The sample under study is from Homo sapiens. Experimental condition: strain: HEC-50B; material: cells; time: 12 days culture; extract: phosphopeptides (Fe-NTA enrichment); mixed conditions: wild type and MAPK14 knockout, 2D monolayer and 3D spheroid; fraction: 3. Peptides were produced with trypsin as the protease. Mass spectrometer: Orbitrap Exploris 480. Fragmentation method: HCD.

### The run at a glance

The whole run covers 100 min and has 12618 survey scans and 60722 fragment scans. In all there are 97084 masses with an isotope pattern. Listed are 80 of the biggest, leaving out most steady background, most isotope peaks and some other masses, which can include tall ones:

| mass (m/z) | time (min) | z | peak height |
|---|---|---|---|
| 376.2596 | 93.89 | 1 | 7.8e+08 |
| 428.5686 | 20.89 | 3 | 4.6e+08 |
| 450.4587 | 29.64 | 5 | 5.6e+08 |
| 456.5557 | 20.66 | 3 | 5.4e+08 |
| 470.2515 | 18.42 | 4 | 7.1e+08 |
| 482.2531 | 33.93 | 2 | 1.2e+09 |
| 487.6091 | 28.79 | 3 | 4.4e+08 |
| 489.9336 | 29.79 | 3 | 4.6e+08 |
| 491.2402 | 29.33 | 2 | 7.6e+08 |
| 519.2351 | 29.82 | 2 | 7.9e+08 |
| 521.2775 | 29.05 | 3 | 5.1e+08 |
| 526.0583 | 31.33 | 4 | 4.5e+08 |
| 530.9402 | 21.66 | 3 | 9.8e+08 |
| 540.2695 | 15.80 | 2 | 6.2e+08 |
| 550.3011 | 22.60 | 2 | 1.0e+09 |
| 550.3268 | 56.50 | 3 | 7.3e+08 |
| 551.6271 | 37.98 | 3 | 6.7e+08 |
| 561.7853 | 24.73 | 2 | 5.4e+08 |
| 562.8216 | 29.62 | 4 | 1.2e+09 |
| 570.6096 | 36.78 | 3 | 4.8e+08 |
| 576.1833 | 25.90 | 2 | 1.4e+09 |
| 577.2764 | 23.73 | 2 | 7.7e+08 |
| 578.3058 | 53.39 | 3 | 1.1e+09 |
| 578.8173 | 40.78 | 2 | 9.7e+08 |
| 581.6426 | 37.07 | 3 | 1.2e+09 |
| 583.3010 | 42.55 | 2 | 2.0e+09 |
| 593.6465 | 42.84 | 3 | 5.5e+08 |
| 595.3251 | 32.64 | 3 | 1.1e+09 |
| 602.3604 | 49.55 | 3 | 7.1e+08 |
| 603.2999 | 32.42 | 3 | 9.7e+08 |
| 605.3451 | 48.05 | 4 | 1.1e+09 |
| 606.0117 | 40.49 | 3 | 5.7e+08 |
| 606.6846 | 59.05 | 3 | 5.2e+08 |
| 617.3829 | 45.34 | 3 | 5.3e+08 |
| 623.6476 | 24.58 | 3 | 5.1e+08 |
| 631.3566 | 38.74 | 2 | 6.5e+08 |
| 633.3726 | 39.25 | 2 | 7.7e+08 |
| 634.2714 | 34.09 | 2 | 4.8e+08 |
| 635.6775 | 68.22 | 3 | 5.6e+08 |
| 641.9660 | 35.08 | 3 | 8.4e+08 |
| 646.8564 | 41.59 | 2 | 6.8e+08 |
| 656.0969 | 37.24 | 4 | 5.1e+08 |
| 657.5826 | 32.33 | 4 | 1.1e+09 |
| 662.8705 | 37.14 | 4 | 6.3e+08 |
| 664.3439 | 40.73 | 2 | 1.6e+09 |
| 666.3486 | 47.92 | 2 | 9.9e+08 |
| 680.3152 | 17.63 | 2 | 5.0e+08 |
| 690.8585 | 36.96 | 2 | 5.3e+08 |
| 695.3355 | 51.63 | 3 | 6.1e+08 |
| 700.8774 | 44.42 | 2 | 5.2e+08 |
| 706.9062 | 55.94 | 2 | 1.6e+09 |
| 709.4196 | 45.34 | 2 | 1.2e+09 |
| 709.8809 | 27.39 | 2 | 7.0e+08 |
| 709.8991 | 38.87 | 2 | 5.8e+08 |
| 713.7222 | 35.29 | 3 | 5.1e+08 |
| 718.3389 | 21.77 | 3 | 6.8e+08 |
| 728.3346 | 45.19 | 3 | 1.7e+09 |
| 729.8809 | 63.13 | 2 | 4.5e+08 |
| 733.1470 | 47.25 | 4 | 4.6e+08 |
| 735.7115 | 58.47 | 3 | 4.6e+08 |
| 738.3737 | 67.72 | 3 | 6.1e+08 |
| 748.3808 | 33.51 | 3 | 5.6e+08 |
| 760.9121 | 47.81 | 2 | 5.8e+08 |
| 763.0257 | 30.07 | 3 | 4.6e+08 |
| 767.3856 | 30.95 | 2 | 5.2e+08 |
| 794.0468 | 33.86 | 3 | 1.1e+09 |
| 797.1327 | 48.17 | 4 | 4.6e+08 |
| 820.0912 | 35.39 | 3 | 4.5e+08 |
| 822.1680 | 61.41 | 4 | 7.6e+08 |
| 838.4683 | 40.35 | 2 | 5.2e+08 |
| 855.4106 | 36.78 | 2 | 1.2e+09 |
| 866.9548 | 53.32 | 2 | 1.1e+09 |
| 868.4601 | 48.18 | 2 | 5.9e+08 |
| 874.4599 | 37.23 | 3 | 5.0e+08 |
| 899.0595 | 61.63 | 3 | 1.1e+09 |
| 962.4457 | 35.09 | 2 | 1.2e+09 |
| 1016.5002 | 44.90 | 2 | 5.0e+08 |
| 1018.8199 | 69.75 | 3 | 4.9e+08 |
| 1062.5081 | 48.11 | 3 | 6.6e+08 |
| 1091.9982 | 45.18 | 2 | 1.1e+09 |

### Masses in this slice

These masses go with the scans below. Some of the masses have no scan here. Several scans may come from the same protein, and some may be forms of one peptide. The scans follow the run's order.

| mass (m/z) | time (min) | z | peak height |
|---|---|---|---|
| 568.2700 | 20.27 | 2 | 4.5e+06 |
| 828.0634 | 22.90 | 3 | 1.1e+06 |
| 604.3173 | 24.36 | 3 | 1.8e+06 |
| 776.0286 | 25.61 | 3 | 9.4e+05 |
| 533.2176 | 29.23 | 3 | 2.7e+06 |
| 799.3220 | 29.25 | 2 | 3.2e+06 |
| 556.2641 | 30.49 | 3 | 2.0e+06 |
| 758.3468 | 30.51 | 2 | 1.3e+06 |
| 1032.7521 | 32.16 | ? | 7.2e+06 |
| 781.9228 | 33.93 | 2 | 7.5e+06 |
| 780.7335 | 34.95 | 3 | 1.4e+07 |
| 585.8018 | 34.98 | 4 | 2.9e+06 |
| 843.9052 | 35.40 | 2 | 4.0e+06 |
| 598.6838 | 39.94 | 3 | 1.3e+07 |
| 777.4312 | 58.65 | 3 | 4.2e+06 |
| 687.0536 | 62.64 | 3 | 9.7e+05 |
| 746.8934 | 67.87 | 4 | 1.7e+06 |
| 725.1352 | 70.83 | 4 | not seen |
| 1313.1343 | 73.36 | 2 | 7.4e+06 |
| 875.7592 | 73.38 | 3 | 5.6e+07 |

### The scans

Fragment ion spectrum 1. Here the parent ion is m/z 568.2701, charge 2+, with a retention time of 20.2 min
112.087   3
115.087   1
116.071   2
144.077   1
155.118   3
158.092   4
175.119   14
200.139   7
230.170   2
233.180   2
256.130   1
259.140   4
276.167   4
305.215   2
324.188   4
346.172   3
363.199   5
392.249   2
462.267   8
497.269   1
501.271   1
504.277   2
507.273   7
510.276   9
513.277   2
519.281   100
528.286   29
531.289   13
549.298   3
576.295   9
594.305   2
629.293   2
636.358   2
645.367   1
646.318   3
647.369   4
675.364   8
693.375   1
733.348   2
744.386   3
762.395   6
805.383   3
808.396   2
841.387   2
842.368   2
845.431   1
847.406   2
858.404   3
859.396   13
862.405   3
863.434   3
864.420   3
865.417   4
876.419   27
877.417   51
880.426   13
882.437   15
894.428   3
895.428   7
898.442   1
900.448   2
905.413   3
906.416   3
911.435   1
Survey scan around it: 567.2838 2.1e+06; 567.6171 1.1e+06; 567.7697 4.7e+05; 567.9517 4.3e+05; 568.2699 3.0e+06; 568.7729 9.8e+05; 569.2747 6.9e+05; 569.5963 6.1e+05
Fragment matches: y1+ +R (175.119), y2+ +T (276.167), y3+ +S (363.199), y4+ +V (462.267), b1+ +(tmtpro)-S (392.249), b2+ +D (507.273), y1-NH3+ (158.092), y2-NH3+ (259.140), y3-NH3+ (346.172), y5-H3PO4+ (531.289), y6-H3PO4+ (646.318), b3-H3PO4+ (576.295), b4-H3PO4+ (675.364), b5-H3PO4+ (762.395), b5-H2O+ (842.368), precursor-H3PO4++ (519.281), R-NH3 immonium (112.087), whole tag (305.215)
Best candidate: (tmtpro)-SDS(ph)VSTR
Confidence: secure, 99%

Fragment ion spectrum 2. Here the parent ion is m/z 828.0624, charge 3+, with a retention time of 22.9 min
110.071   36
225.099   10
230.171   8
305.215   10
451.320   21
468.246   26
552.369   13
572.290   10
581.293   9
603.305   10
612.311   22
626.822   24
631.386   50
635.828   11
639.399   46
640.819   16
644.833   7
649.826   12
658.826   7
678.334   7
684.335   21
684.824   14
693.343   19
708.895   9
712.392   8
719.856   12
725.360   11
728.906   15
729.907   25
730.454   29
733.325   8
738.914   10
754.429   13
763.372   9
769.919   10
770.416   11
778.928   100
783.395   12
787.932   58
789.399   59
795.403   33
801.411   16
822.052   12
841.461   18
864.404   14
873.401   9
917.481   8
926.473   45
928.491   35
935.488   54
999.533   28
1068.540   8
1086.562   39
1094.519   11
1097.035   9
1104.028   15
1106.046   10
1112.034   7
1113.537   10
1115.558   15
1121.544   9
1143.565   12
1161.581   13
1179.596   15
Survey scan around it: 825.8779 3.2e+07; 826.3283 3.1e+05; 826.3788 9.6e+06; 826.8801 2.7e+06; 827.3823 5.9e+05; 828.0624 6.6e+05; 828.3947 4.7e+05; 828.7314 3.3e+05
Fragment matches: y1+ +K(tmtpro) (451.320), y2+ +T (552.369), y3+ +S (639.399), y4+ +D (754.429), y5+ +S (841.461), y6+ +S (928.491), y7+ +A (999.533), y8+ +S (1086.562), y9++ +H (612.311), y11++ +PE (725.360), y8-H2O+ (1068.540), y9-H2O++ (603.305), b7-H3PO4+ (935.488), b7-H3PO4++ (468.246), b9-H3PO4+ (1161.581), b9-H3PO4++ (581.293), b10-H3PO4++ (649.826), b11-H3PO4++ (693.343), b11-H2O++ (733.325), b15-H3PO4++ (873.401), precursor-H3PO4+++ (795.403), precursor-H2O+++ (822.052), H immonium (110.071), whole tag (305.215)
Best candidate: (tmtpro)-RGSSSSS(ph)PEHSASSDSTK(tmtpro)
Confidence: favoured, 65%
Alternative assignments: (tmtpro)-RGSS(ph)SSSPEHSASSDSTK(tmtpro) (outside chance, 10%); (tmtpro)-RGS(ph)SSSSPEHSASSDSTK(tmtpro) (outside chance, 10%); (tmtpro)-RGSSS(ph)SSPEHSASSDSTK(tmtpro) (outside chance, 5%)
The site of the modification is ambiguous.

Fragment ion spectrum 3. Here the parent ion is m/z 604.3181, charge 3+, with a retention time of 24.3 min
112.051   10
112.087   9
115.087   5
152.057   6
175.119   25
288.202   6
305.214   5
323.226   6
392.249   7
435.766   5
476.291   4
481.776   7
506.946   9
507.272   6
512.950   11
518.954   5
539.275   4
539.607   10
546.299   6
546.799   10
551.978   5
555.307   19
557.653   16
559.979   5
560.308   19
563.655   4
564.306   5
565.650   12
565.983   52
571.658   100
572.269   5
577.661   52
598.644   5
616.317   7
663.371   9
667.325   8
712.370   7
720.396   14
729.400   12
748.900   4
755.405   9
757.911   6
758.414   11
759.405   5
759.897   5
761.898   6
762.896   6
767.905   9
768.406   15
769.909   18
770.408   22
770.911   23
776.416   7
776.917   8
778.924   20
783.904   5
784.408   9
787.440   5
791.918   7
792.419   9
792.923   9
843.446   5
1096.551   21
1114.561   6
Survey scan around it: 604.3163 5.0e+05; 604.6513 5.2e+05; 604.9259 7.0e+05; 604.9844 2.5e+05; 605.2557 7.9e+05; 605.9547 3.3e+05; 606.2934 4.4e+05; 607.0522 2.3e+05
Fragment matches: y1+ +R (175.119), y5+ (616.317), y6+ +L (729.400), y7+ +N (843.446), y10-H3PO4+ (1096.551), b4-H3PO4++ (392.249), b5-H3PO4++ (435.766), b9-H3PO4++ (663.371), b10-H3PO4++ (720.396), precursor-H3PO4+++ (571.658), precursor-NH3+++ (598.644), R-NH3 immonium (112.087), whole tag (305.214)
Best candidate: (tmtpro)-RRPS(ph)SNLNNNVR
Confidence: favoured, 70%
Alternative assignments: (tmtpro)-RRPSS(ph)NLNNNVR (outside chance, 25%)
The site of the modification is ambiguous.

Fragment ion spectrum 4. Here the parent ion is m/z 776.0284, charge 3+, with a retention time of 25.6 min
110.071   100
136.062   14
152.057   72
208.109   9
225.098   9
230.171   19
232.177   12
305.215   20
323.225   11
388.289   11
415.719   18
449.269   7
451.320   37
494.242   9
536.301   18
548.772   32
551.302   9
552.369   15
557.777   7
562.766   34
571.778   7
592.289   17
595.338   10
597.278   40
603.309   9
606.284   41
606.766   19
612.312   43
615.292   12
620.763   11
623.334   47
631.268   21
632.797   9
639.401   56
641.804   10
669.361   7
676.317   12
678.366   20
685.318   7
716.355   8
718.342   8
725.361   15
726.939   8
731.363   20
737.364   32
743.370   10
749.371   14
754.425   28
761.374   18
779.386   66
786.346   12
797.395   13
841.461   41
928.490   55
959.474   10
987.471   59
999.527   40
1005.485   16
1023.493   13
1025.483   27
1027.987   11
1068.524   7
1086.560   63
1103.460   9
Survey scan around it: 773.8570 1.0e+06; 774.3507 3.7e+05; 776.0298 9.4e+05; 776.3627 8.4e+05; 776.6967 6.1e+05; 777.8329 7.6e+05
Fragment matches: y1+ +K(tmtpro) (451.320), y2+ +T (552.369), y3+ +S (639.401), y4+ +D (754.425), y5+ +S (841.461), y6+ +S (928.490), y7+ +A (999.527), y8+ +S (1086.560), y9++ +H (612.312), y11++ +PE (725.361), b2+ +(tmtpro)-GS (449.269), b3+ +S (536.301), b4+ +S (623.334), b8+ (1103.460), b9++ +H (620.763), y9-H2O++ (603.309), y11-H2O++ (716.355), b6-H3PO4+ (779.386), b8-H3PO4+ (1005.485), b9-H3PO4++ (571.778), b10-H3PO4++ (615.292), a4+ (595.338), precursor-H3PO4+++ (743.370), HS internal (225.098), H immonium (110.071), whole tag (305.215)
Best candidate: (tmtpro)-GSSSSS(ph)PEHSASSDSTK(tmtpro)
Confidence: favoured, 75%
Alternative assignments: (tmtpro)-GSSSS(ph)SPEHSASSDSTK(tmtpro) (outside chance, 20%)
The site of the modification is ambiguous.

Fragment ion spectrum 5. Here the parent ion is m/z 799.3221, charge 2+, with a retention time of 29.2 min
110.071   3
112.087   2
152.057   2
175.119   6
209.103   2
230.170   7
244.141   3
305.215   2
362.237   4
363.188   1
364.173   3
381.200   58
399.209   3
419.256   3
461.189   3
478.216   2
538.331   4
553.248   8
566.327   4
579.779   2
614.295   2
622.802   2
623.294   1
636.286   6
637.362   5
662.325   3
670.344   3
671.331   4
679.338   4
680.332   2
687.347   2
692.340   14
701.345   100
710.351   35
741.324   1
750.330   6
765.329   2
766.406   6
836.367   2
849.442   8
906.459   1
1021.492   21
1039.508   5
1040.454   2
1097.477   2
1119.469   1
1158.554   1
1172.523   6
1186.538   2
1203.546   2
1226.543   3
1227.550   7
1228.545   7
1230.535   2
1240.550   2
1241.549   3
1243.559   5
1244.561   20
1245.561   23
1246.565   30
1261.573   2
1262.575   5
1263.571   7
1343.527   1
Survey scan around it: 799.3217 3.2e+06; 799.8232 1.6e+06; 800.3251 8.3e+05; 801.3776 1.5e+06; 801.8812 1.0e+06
Fragment matches: y1+ +R (175.119), b1+ +(tmtpro)-G (362.237), b2+ +G (419.256), b3+ +F (566.327), b4+ +A (637.362), b5+ +E (766.406), b8+ +T(ph)GD (1119.469), y2-H3PO4+ (244.141), y3-H3PO4+ (381.200), y5-H3PO4+ (553.248), b6-H3PO4+ (849.442), b7-H3PO4+ (906.459), b8-H3PO4+ (1021.492), b9-H3PO4+ (1158.554), b9-H3PO4++ (579.779), a3+ (538.331), precursor-H3PO4++ (750.330), H immonium (110.071), R-NH3 immonium (112.087), whole tag (305.215)
Best candidate: (tmtpro)-GGFAET(ph)GDHS(ph)R
Confidence: secure, 99%

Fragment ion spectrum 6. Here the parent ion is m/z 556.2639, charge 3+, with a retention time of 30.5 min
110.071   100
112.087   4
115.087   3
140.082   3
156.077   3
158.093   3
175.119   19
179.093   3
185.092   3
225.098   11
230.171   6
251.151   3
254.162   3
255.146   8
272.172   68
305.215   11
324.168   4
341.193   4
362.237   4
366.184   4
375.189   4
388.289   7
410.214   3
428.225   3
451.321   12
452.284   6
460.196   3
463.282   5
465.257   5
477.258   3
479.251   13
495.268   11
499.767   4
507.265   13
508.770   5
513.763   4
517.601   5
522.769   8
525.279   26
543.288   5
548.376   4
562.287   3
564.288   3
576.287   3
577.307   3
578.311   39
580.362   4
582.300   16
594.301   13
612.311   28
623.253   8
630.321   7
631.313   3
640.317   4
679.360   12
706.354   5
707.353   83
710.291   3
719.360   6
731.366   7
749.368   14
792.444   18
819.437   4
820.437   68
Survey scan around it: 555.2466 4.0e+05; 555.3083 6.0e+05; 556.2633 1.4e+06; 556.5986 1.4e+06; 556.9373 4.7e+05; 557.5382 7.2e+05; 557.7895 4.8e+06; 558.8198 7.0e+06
Fragment matches: y1+ +R (175.119), y2+ +P (272.172), y5+ +PSS(ph) (623.253), y6+ +S (710.291), b1+ +(tmtpro)-G (362.237), b2+ +T (463.282), b3+ +D (578.311), b4+ +E (707.353), b5+ +L (820.437), b6++ +H (479.251), b7++ +S (522.769), y1-NH3+ (158.093), y2-H2O+ (254.162), y2-NH3+ (255.146), y3-H3PO4+ (341.193), y4-H3PO4+ (428.225), y5-H3PO4+ (525.279), y6-H3PO4+ (612.311), y7-H3PO4+ (749.368), y7-H3PO4++ (375.189), b7-H2O++ (513.763), b8-H2O++ (562.287), a4+ (679.360), a5+ (792.444), SP internal (185.092), HS internal (225.098), LH internal (251.151), H immonium (110.071), R-NH3 immonium (112.087), whole tag (305.215)
Best candidate: (tmtpro)-GTDELHSPSS(ph)PR
Confidence: probable, 95%

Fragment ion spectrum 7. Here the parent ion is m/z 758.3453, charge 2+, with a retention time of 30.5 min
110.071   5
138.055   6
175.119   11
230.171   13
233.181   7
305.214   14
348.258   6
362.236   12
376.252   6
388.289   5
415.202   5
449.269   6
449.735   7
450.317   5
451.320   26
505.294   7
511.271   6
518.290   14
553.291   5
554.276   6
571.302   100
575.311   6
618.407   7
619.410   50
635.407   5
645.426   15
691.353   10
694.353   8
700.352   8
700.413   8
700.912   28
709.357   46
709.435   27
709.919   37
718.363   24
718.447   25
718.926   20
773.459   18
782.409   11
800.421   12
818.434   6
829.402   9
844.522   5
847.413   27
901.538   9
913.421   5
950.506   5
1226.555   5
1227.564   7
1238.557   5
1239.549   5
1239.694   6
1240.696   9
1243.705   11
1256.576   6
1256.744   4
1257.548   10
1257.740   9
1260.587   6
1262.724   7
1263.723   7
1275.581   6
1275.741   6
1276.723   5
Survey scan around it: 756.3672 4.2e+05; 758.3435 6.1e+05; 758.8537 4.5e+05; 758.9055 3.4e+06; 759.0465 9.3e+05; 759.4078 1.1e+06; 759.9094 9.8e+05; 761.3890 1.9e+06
Fragment matches: y1+ +R (175.119), y5+ (571.302), b1+ +(tmtpro)-A (376.252), b2+ +E (505.294), b4+ +GE (691.353), y5-NH3+ (554.276), y9-H3PO4+ (913.421), b6-H3PO4+ (847.413), a1+ (348.258), precursor-H3PO4++ (709.357), whole tag (305.214)
Best candidate: (tmtpro)-AEGESS(ph)PPMAR
Confidence: uncertain, 55%
Alternative assignments: (tmtpro)-AEGES(ph)SPPMAR (outside chance, 5%); something unlisted (uncertain, 40%)
The site of the modification is ambiguous.

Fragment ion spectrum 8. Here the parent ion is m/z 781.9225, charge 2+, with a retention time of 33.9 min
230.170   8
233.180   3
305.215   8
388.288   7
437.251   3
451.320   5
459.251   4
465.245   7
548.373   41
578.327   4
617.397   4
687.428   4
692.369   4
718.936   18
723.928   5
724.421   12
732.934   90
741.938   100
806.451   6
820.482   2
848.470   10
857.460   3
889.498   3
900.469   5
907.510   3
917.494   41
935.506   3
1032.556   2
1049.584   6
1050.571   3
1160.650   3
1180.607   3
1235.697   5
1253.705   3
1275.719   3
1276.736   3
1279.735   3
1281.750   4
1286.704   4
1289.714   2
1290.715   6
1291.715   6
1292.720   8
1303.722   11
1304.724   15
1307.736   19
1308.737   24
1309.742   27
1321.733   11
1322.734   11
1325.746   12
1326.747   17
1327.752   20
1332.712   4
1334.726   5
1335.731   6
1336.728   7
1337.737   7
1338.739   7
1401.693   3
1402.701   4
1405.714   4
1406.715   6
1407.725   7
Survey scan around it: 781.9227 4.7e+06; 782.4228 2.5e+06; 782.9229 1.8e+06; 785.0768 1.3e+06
Fragment matches: y1+ +K(tmtpro) (451.320), y2+ +P (548.373), b1+ +(tmtpro)-C(cam) (465.245), b2+ +L (578.327), b4+ +GG (692.369), b5+ +R (848.470), y3-H3PO4+ (617.397), b6-H3PO4+ (917.494), b6-H3PO4++ (459.251), a1+ (437.251), a5+ (820.482), precursor-H3PO4++ (732.934), whole tag (305.215)
Best candidate: (tmtpro)-C(cam)LGGRS(ph)PK(tmtpro)
Confidence: secure, 99%

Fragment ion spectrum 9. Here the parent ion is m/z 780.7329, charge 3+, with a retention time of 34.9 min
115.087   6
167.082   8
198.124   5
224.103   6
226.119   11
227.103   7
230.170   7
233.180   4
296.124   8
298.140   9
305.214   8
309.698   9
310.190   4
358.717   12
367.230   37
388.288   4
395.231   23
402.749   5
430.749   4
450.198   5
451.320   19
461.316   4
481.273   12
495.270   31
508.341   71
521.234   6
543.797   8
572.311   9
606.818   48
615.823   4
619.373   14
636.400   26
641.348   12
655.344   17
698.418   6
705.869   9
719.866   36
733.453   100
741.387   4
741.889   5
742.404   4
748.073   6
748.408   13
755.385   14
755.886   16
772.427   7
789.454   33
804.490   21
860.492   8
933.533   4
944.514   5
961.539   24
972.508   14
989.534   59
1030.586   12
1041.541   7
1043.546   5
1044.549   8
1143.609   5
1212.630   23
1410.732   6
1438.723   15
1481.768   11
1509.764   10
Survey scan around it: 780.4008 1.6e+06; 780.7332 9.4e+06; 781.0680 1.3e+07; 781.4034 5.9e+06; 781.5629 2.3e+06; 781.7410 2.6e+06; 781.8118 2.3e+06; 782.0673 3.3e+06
Fragment matches: y1+ +K(tmtpro) (451.320), y2+ +G (508.341), y3+ +Q (636.400), y4+ +P (733.453), y4++ (367.230), y5+ +A (804.490), y5++ (402.749), y6+ +E (933.533), y7+ +P (1030.586), b1+ +(tmtpro)-R (461.316), b4+ +VND (789.454), b4++ (395.231), b5+ +A (860.492), b5++ (430.749), b6+ +E (989.534), b6++ (495.270), b7++ +P (543.797), b8+ +G (1143.609), b8++ (572.311), y3-NH3+ (619.373), y3-NH3++ (310.190), y4-NH3++ (358.717), b4-NH3+ (772.427), b6-NH3+ (972.508), b9-H3PO4+ (1212.630), b9-H3PO4++ (606.818), b10-H3PO4++ (655.344), b11-H3PO4+ (1438.723), b11-H3PO4++ (719.866), b12-H3PO4+ (1509.764), b12-H3PO4++ (755.385), a6+ (961.539), precursor-H3PO4+++ (748.073), PQ-CO internal (198.124), PQ internal (226.119), EP internal (227.103), AEP internal (298.140), whole tag (305.214), precursor-H3PO4+++ 13C (748.408), b12-H3PO4++ 13C (755.886)
Best candidate: (tmtpro)-RVNDAEPGS(ph)PEAPQGK(tmtpro)
Confidence: secure, 99%

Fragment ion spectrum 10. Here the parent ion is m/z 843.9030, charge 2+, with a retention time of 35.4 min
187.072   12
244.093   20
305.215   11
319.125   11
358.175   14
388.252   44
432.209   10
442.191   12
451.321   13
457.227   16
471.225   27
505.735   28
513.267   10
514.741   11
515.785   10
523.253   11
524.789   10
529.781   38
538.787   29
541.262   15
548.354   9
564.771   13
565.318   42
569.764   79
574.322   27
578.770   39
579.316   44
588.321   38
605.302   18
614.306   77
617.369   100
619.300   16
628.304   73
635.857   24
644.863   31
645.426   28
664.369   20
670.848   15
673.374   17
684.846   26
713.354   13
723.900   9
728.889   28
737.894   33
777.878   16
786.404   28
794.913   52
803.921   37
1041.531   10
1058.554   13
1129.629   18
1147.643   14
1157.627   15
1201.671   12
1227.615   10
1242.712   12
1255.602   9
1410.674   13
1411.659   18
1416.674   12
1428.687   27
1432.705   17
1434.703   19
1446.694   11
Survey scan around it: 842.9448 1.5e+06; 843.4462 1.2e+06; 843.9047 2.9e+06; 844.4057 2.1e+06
Fragment matches: y3+ +GEN (319.125), y4+ +I (432.209), b6++ (514.741), b7++ +Q (578.770), b8+ +V (1255.602), b8++ (628.304), b9++ +I (684.846), b10++ +G (713.354), b11++ +E (777.878), y2-H2O+ (244.093), y5-H2O+ (513.267), b3-H3PO4+ (617.369), b6-H2O++ (505.735), b7-H3PO4+ (1058.554), b7-H3PO4++ (529.781), b7-H2O++ (569.764), b8-H3PO4+ (1157.627), b8-H3PO4++ (579.316), b8-H2O++ (619.300), b9-H3PO4++ (635.857), b10-H3PO4++ (664.369), b11-H3PO4++ (728.889), precursor-H3PO4++ (794.913), GE internal (187.072), PESQ internal (442.191), PESQV internal (541.262), whole tag (305.215)
Best candidate: (tmtpro)-SRS(ph)PESQVIGEN
Confidence: secure, 98%

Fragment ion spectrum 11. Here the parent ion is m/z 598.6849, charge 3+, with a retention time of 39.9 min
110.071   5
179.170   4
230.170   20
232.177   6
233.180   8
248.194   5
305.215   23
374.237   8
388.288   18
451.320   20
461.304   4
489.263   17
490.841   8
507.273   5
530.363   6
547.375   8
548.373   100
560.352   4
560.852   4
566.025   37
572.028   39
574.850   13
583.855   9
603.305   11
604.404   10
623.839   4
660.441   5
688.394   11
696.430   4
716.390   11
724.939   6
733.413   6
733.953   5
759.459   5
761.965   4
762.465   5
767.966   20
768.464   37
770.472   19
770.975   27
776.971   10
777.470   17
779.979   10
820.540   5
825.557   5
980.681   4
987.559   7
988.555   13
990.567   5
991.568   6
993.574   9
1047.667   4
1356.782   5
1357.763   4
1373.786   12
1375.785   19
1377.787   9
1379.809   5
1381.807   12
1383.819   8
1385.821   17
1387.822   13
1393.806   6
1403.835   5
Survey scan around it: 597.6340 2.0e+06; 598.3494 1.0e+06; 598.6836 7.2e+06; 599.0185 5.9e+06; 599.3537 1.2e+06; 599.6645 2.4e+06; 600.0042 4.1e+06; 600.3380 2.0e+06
Fragment matches: y1+ +K(tmtpro) (451.320), y2+ +P (548.373), y3+ +K(tmtpro) (980.681), y3++ (490.841), y5++ +NI (604.404), b5++ (623.839), y2-H2O+ (530.363), b2-H3PO4+ (489.263), b3-H3PO4+ (603.305), b4-H3PO4+ (716.390), b5-H3PO4++ (574.850), precursor-H3PO4+++ (566.025), NIK(tmtpro) internal (660.441), whole tag (305.215)
Best candidate: (tmtpro)-S(ph)DNIK(tmtpro)PK(tmtpro)
Confidence: secure, 99%

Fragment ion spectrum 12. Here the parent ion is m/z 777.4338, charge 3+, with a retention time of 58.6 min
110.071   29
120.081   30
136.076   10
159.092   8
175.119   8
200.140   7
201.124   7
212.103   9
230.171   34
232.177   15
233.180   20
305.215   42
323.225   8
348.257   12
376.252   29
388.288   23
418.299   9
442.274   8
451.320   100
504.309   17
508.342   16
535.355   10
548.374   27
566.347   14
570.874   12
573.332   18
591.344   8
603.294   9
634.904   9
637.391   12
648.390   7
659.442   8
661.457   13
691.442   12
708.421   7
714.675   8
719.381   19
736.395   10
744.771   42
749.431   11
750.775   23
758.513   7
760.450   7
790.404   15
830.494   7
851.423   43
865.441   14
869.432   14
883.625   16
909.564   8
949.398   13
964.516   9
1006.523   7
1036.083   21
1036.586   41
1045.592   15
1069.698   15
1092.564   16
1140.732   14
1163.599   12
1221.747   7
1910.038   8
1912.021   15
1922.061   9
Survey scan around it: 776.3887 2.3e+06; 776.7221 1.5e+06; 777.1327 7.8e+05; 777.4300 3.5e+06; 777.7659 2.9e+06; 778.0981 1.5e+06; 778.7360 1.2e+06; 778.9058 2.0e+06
Fragment matches: y1+ +K(tmtpro) (451.320), y2+ +K(tmtpro) (883.625), y3+ +W (1069.698), y3++ (535.355), y4+ +A (1140.732), y4++ (570.874), y5++ +Q (634.904), y6++ +I (691.442), y8++ +YD (830.494), b1+ +(tmtpro)-A (376.252), b2+ +Q (504.309), b5+ +S(ph)YD (949.398), b3-H3PO4+ (573.332), b4-H3PO4+ (736.395), b5-H3PO4+ (851.423), b6-H3PO4+ (964.516), b7-H3PO4+ (1092.564), b8-H3PO4+ (1163.599), a1+ (348.257), precursor-H3PO4+++ (744.771), Y immonium (136.076), W immonium (159.092), whole tag (305.215)
Best candidate: (tmtpro)-AQS(ph)YDIQAWK(tmtpro)K(tmtpro)
Confidence: secure, 99%

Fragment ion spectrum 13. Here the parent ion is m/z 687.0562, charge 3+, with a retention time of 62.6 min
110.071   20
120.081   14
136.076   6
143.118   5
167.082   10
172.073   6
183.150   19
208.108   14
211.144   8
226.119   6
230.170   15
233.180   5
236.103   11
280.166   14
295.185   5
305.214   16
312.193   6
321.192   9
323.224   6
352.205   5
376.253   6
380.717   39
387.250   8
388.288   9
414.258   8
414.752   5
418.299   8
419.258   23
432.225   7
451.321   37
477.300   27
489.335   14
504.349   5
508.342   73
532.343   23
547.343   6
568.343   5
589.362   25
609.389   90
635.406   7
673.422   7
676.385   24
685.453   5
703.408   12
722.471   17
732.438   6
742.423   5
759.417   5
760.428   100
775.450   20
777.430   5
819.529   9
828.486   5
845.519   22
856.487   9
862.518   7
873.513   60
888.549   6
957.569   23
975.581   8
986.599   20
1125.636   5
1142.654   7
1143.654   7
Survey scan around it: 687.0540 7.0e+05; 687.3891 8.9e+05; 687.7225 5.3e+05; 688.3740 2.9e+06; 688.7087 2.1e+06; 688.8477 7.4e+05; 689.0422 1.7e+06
Fragment matches: y1+ +K(tmtpro) (451.321), y2+ +G (508.342), y3+ +T (609.389), y4+ +L (722.471), y5+ +P (819.529), b1+ +(tmtpro)-N (419.258), b2+ +I (532.343), b3+ +G (589.362), b4+ +N (703.408), b5+ +G (760.428), b6+ +I (873.513), b7+ +I (986.599), y6-H3PO4+ (888.549), y7-H3PO4+ (975.581), b5-H2O+ (742.423), b6-NH3+ (856.487), b9-H3PO4+ (1142.654), a2+ (504.349), a5+ (732.438), a6+ (845.519), GN internal (172.073), PL-CO internal (183.150), PL internal (211.144), PLT internal (312.193), whole tag (305.214), b9-H3PO4+ 13C (1143.654)
Best candidate: (tmtpro)-NIGNGIISS(ph)PLTGK(tmtpro)
Confidence: probable, 90%
Alternative assignments: (tmtpro)-NIGNGIIS(ph)SPLTGK(tmtpro) (outside chance, 10%)
The site of the modification is ambiguous.

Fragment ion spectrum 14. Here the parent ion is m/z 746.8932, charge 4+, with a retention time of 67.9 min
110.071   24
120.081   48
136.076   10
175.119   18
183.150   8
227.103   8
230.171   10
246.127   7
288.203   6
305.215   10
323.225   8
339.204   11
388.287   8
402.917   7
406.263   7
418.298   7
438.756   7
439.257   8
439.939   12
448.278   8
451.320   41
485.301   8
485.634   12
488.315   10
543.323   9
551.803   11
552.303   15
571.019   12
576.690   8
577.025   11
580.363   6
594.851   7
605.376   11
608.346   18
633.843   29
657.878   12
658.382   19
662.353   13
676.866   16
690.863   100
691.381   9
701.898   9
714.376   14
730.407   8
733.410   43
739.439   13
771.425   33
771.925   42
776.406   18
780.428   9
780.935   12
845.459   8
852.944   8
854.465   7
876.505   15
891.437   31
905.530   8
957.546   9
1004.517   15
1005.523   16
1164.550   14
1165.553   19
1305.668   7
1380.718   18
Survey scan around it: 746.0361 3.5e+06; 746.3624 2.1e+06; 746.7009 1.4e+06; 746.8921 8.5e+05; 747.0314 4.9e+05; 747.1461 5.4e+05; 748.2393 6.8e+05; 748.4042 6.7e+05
Fragment matches: y1+ +R (175.119), y2+ +I (288.203), y4+ +TV (488.315), y6+ +C(cam)Q (776.406), y7+ +D (891.437), y8+ +L (1004.517), y9+ +C(cam) (1164.550), b1+ +(tmtpro)-T (406.263), b2+ +H (543.323), b4+ +PV (739.439), b5+ +H (876.505), b5++ (438.756), b7++ +PE (551.803), b8++ +L (608.346), b9++ +V (657.878), b12++ +SGT (780.428), b12-H2O++ (771.425), PELV internal (439.257), H immonium (110.071), F immonium (120.081), whole tag (305.215), b7++ 13C (552.303), b9++ 13C (658.382), b12-H2O++ 13C (771.925), b12++ 13C (780.935), y8+ 13C (1005.523), y9+ 13C (1165.553)
Best candidate: (tmtpro)-THPVHPELVSGTFLC(cam)LDC(cam)QTVIR via the M+1 peak
Confidence: secure, 99%

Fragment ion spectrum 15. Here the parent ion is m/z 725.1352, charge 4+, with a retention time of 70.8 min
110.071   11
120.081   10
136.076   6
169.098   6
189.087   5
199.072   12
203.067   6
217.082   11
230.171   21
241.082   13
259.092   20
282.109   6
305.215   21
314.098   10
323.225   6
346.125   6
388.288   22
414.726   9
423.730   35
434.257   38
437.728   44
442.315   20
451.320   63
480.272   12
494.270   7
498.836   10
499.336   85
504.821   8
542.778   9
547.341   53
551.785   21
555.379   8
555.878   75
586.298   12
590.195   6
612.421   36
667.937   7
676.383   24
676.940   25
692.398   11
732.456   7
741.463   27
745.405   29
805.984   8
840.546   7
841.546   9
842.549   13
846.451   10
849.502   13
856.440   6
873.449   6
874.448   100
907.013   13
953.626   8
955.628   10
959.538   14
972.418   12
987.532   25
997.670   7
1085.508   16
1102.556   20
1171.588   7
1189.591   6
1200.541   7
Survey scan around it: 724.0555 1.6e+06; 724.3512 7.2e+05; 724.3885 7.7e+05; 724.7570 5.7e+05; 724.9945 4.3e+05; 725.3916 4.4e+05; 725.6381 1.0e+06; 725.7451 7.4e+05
Fragment matches: y1+ +K(tmtpro) (451.320), y2++ +K(tmtpro) (442.315), y3+ +N (997.670), y3++ (499.336), y4++ +I (555.878), y5++ +L (612.421), y6++ +E (676.940), y7++ +E (741.463), y8++ +E (805.984), y9++ +S (849.502), y10++ +D (907.013), b1+ +(tmtpro)-E (434.257), b2+ +I (547.341), b3+ +E (676.383), b5+ +S(ph)E (972.418), b6+ +I (1085.508), b7+ +D (1200.541), y6-H2O++ (667.937), y7-H2O++ (732.456), b4-H3PO4+ (745.405), b5-H3PO4+ (874.448), b6-H3PO4+ (987.532), b7-H3PO4+ (1102.556), b8-H3PO4+ (1189.591), SE-CO internal (189.087), SE-H2O internal (199.072), DS internal (203.067), SE internal (217.082), EE-H2O internal (241.082), EE internal (259.092), SEE internal (346.125), whole tag (305.215)
Best candidate: (tmtpro)-EIES(ph)EIDSEEELINK(tmtpro)K(tmtpro)
Confidence: secure, 99%

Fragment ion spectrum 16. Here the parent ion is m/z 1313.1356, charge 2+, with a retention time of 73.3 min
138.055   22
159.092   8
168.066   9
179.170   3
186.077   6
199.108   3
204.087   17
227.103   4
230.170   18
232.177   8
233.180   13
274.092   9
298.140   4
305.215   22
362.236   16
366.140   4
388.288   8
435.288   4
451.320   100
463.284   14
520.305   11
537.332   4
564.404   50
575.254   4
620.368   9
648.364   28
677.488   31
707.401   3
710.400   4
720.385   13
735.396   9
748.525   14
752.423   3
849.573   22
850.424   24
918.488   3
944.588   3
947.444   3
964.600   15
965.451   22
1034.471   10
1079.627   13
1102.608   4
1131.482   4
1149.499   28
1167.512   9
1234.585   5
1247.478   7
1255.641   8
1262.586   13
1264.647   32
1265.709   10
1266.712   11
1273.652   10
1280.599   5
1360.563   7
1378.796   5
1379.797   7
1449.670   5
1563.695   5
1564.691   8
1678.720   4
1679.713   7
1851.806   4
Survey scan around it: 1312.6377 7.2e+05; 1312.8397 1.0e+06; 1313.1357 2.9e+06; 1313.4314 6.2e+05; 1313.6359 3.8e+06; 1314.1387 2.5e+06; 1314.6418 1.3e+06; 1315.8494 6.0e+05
Fragment matches: y1+ +K(tmtpro) (451.320), y2+ +I (564.404), y3+ +L (677.488), y4+ +A (748.525), y5+ +T (849.573), y6+ +D (964.600), y7+ +D (1079.627), y8+ +W (1265.709), y9+ +I (1378.796), b1+ +(tmtpro)-G (362.236), b2+ +T (463.284), b3+ +G (520.305), b4+ +Q (648.364), b5+ +S (735.396), b6+ +D (850.424), b7+ +D (965.451), b9+ +S(ph)D (1247.478), b10+ +I (1360.563), b7-H2O+ (947.444), b8-H3PO4+ (1034.471), b9-H3PO4+ (1149.499), b10-H3PO4+ (1262.586), b12-H3PO4+ (1563.695), b13-H3PO4+ (1678.720), a2+ (435.288), a4+ (620.368), a5+ (707.401), W immonium (159.092), whole tag (305.215), y8+ 13C (1266.712), y9+ 13C (1379.797), b12-H3PO4+ 13C (1564.691), b13-H3PO4+ 13C (1679.713)
Best candidate: (tmtpro)-GTGQSDDS(ph)DIWDDTALIK(tmtpro)
Confidence: secure, 99%

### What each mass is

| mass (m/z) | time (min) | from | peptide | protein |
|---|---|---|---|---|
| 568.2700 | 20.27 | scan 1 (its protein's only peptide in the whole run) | (tmtpro)-SDS(ph)VSTR | PRRG1 (or a close relative) (rests on one peptide) |
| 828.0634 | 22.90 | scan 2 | (tmtpro)-RGSSSSS(ph)PEHSASSDSTK(tmtpro) (site uncertain) | USP36 |
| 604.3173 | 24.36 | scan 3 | (tmtpro)-RRPS(ph)SNLNNNVR (site uncertain) | GPATCH2 |
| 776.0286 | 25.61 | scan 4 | (tmtpro)-GSSSSS(ph)PEHSASSDSTK(tmtpro) (site uncertain) | USP36 |
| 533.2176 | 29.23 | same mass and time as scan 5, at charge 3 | (tmtpro)-GGFAET(ph)GDHS(ph)R | GPATCH2 |
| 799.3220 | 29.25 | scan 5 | (tmtpro)-GGFAET(ph)GDHS(ph)R | GPATCH2 |
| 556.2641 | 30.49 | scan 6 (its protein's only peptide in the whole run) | (tmtpro)-GTDELHSPSS(ph)PR | TP53INP1 (rests on one peptide) |
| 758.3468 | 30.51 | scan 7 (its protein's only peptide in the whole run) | (tmtpro)-AEGESS(ph)PPMAR (uncertain) | MFHAS1, if the peptide is right (rests on one peptide) |
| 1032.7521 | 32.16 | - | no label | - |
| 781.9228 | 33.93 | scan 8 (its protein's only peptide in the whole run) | (tmtpro)-C(cam)LGGRS(ph)PK(tmtpro) | RANBP9 (rests on one peptide) |
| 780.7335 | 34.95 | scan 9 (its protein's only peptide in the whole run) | (tmtpro)-RVNDAEPGS(ph)PEAPQGK(tmtpro) | DDX51 (rests on one peptide) |
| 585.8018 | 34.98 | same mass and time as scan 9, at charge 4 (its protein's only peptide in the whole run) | (tmtpro)-RVNDAEPGS(ph)PEAPQGK(tmtpro) | DDX51 (rests on one peptide) |
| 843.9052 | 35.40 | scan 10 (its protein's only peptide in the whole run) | (tmtpro)-SRS(ph)PESQVIGEN | ZRANB2 (rests on one peptide) |
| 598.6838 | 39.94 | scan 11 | (tmtpro)-S(ph)DNIK(tmtpro)PK(tmtpro) | SMN1 |
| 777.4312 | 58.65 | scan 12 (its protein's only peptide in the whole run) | (tmtpro)-AQS(ph)YDIQAWK(tmtpro)K(tmtpro) | PHIP (rests on one peptide) |
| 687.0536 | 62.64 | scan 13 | (tmtpro)-NIGNGIISS(ph)PLTGK(tmtpro) (site uncertain) | USP36 |
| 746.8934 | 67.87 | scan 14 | (tmtpro)-THPVHPELVSGTFLC(cam)LDC(cam)QTVIR via the M+1 peak | MCM6 |
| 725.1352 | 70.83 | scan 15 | (tmtpro)-EIES(ph)EIDSEEELINK(tmtpro)K(tmtpro) | MCM6 |
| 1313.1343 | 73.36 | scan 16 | (tmtpro)-GTGQSDDS(ph)DIWDDTALIK(tmtpro) | SMN1 |
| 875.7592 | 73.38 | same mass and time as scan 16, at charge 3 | (tmtpro)-GTGQSDDS(ph)DIWDDTALIK(tmtpro) | SMN1 |

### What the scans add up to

- Scans 2, 4 and 13: 3 peptides of Ubiquitin carboxyl-terminal hydrolase 36 (USP36, Q9P275). These scans cover residues 456-469 and 608-625 of its 1123 residues.
- Scans 3 and 5: 2 peptides of G patch domain-containing protein 2 (GPATCH2, Q9NW75). These scans cover residues 45-55 and 126-137 of its 528 residues.
- Scans 11 and 16: 2 peptides of Survival motor neuron protein (SMN1, Q16637). These scans cover residues 24-41 and 180-186 of its 294 residues.
- Scans 14 and 15: 2 peptides of DNA replication licensing factor MCM6 (MCM6, Q14566). These scans cover residues 144-166 and 755-770 of its 821 residues.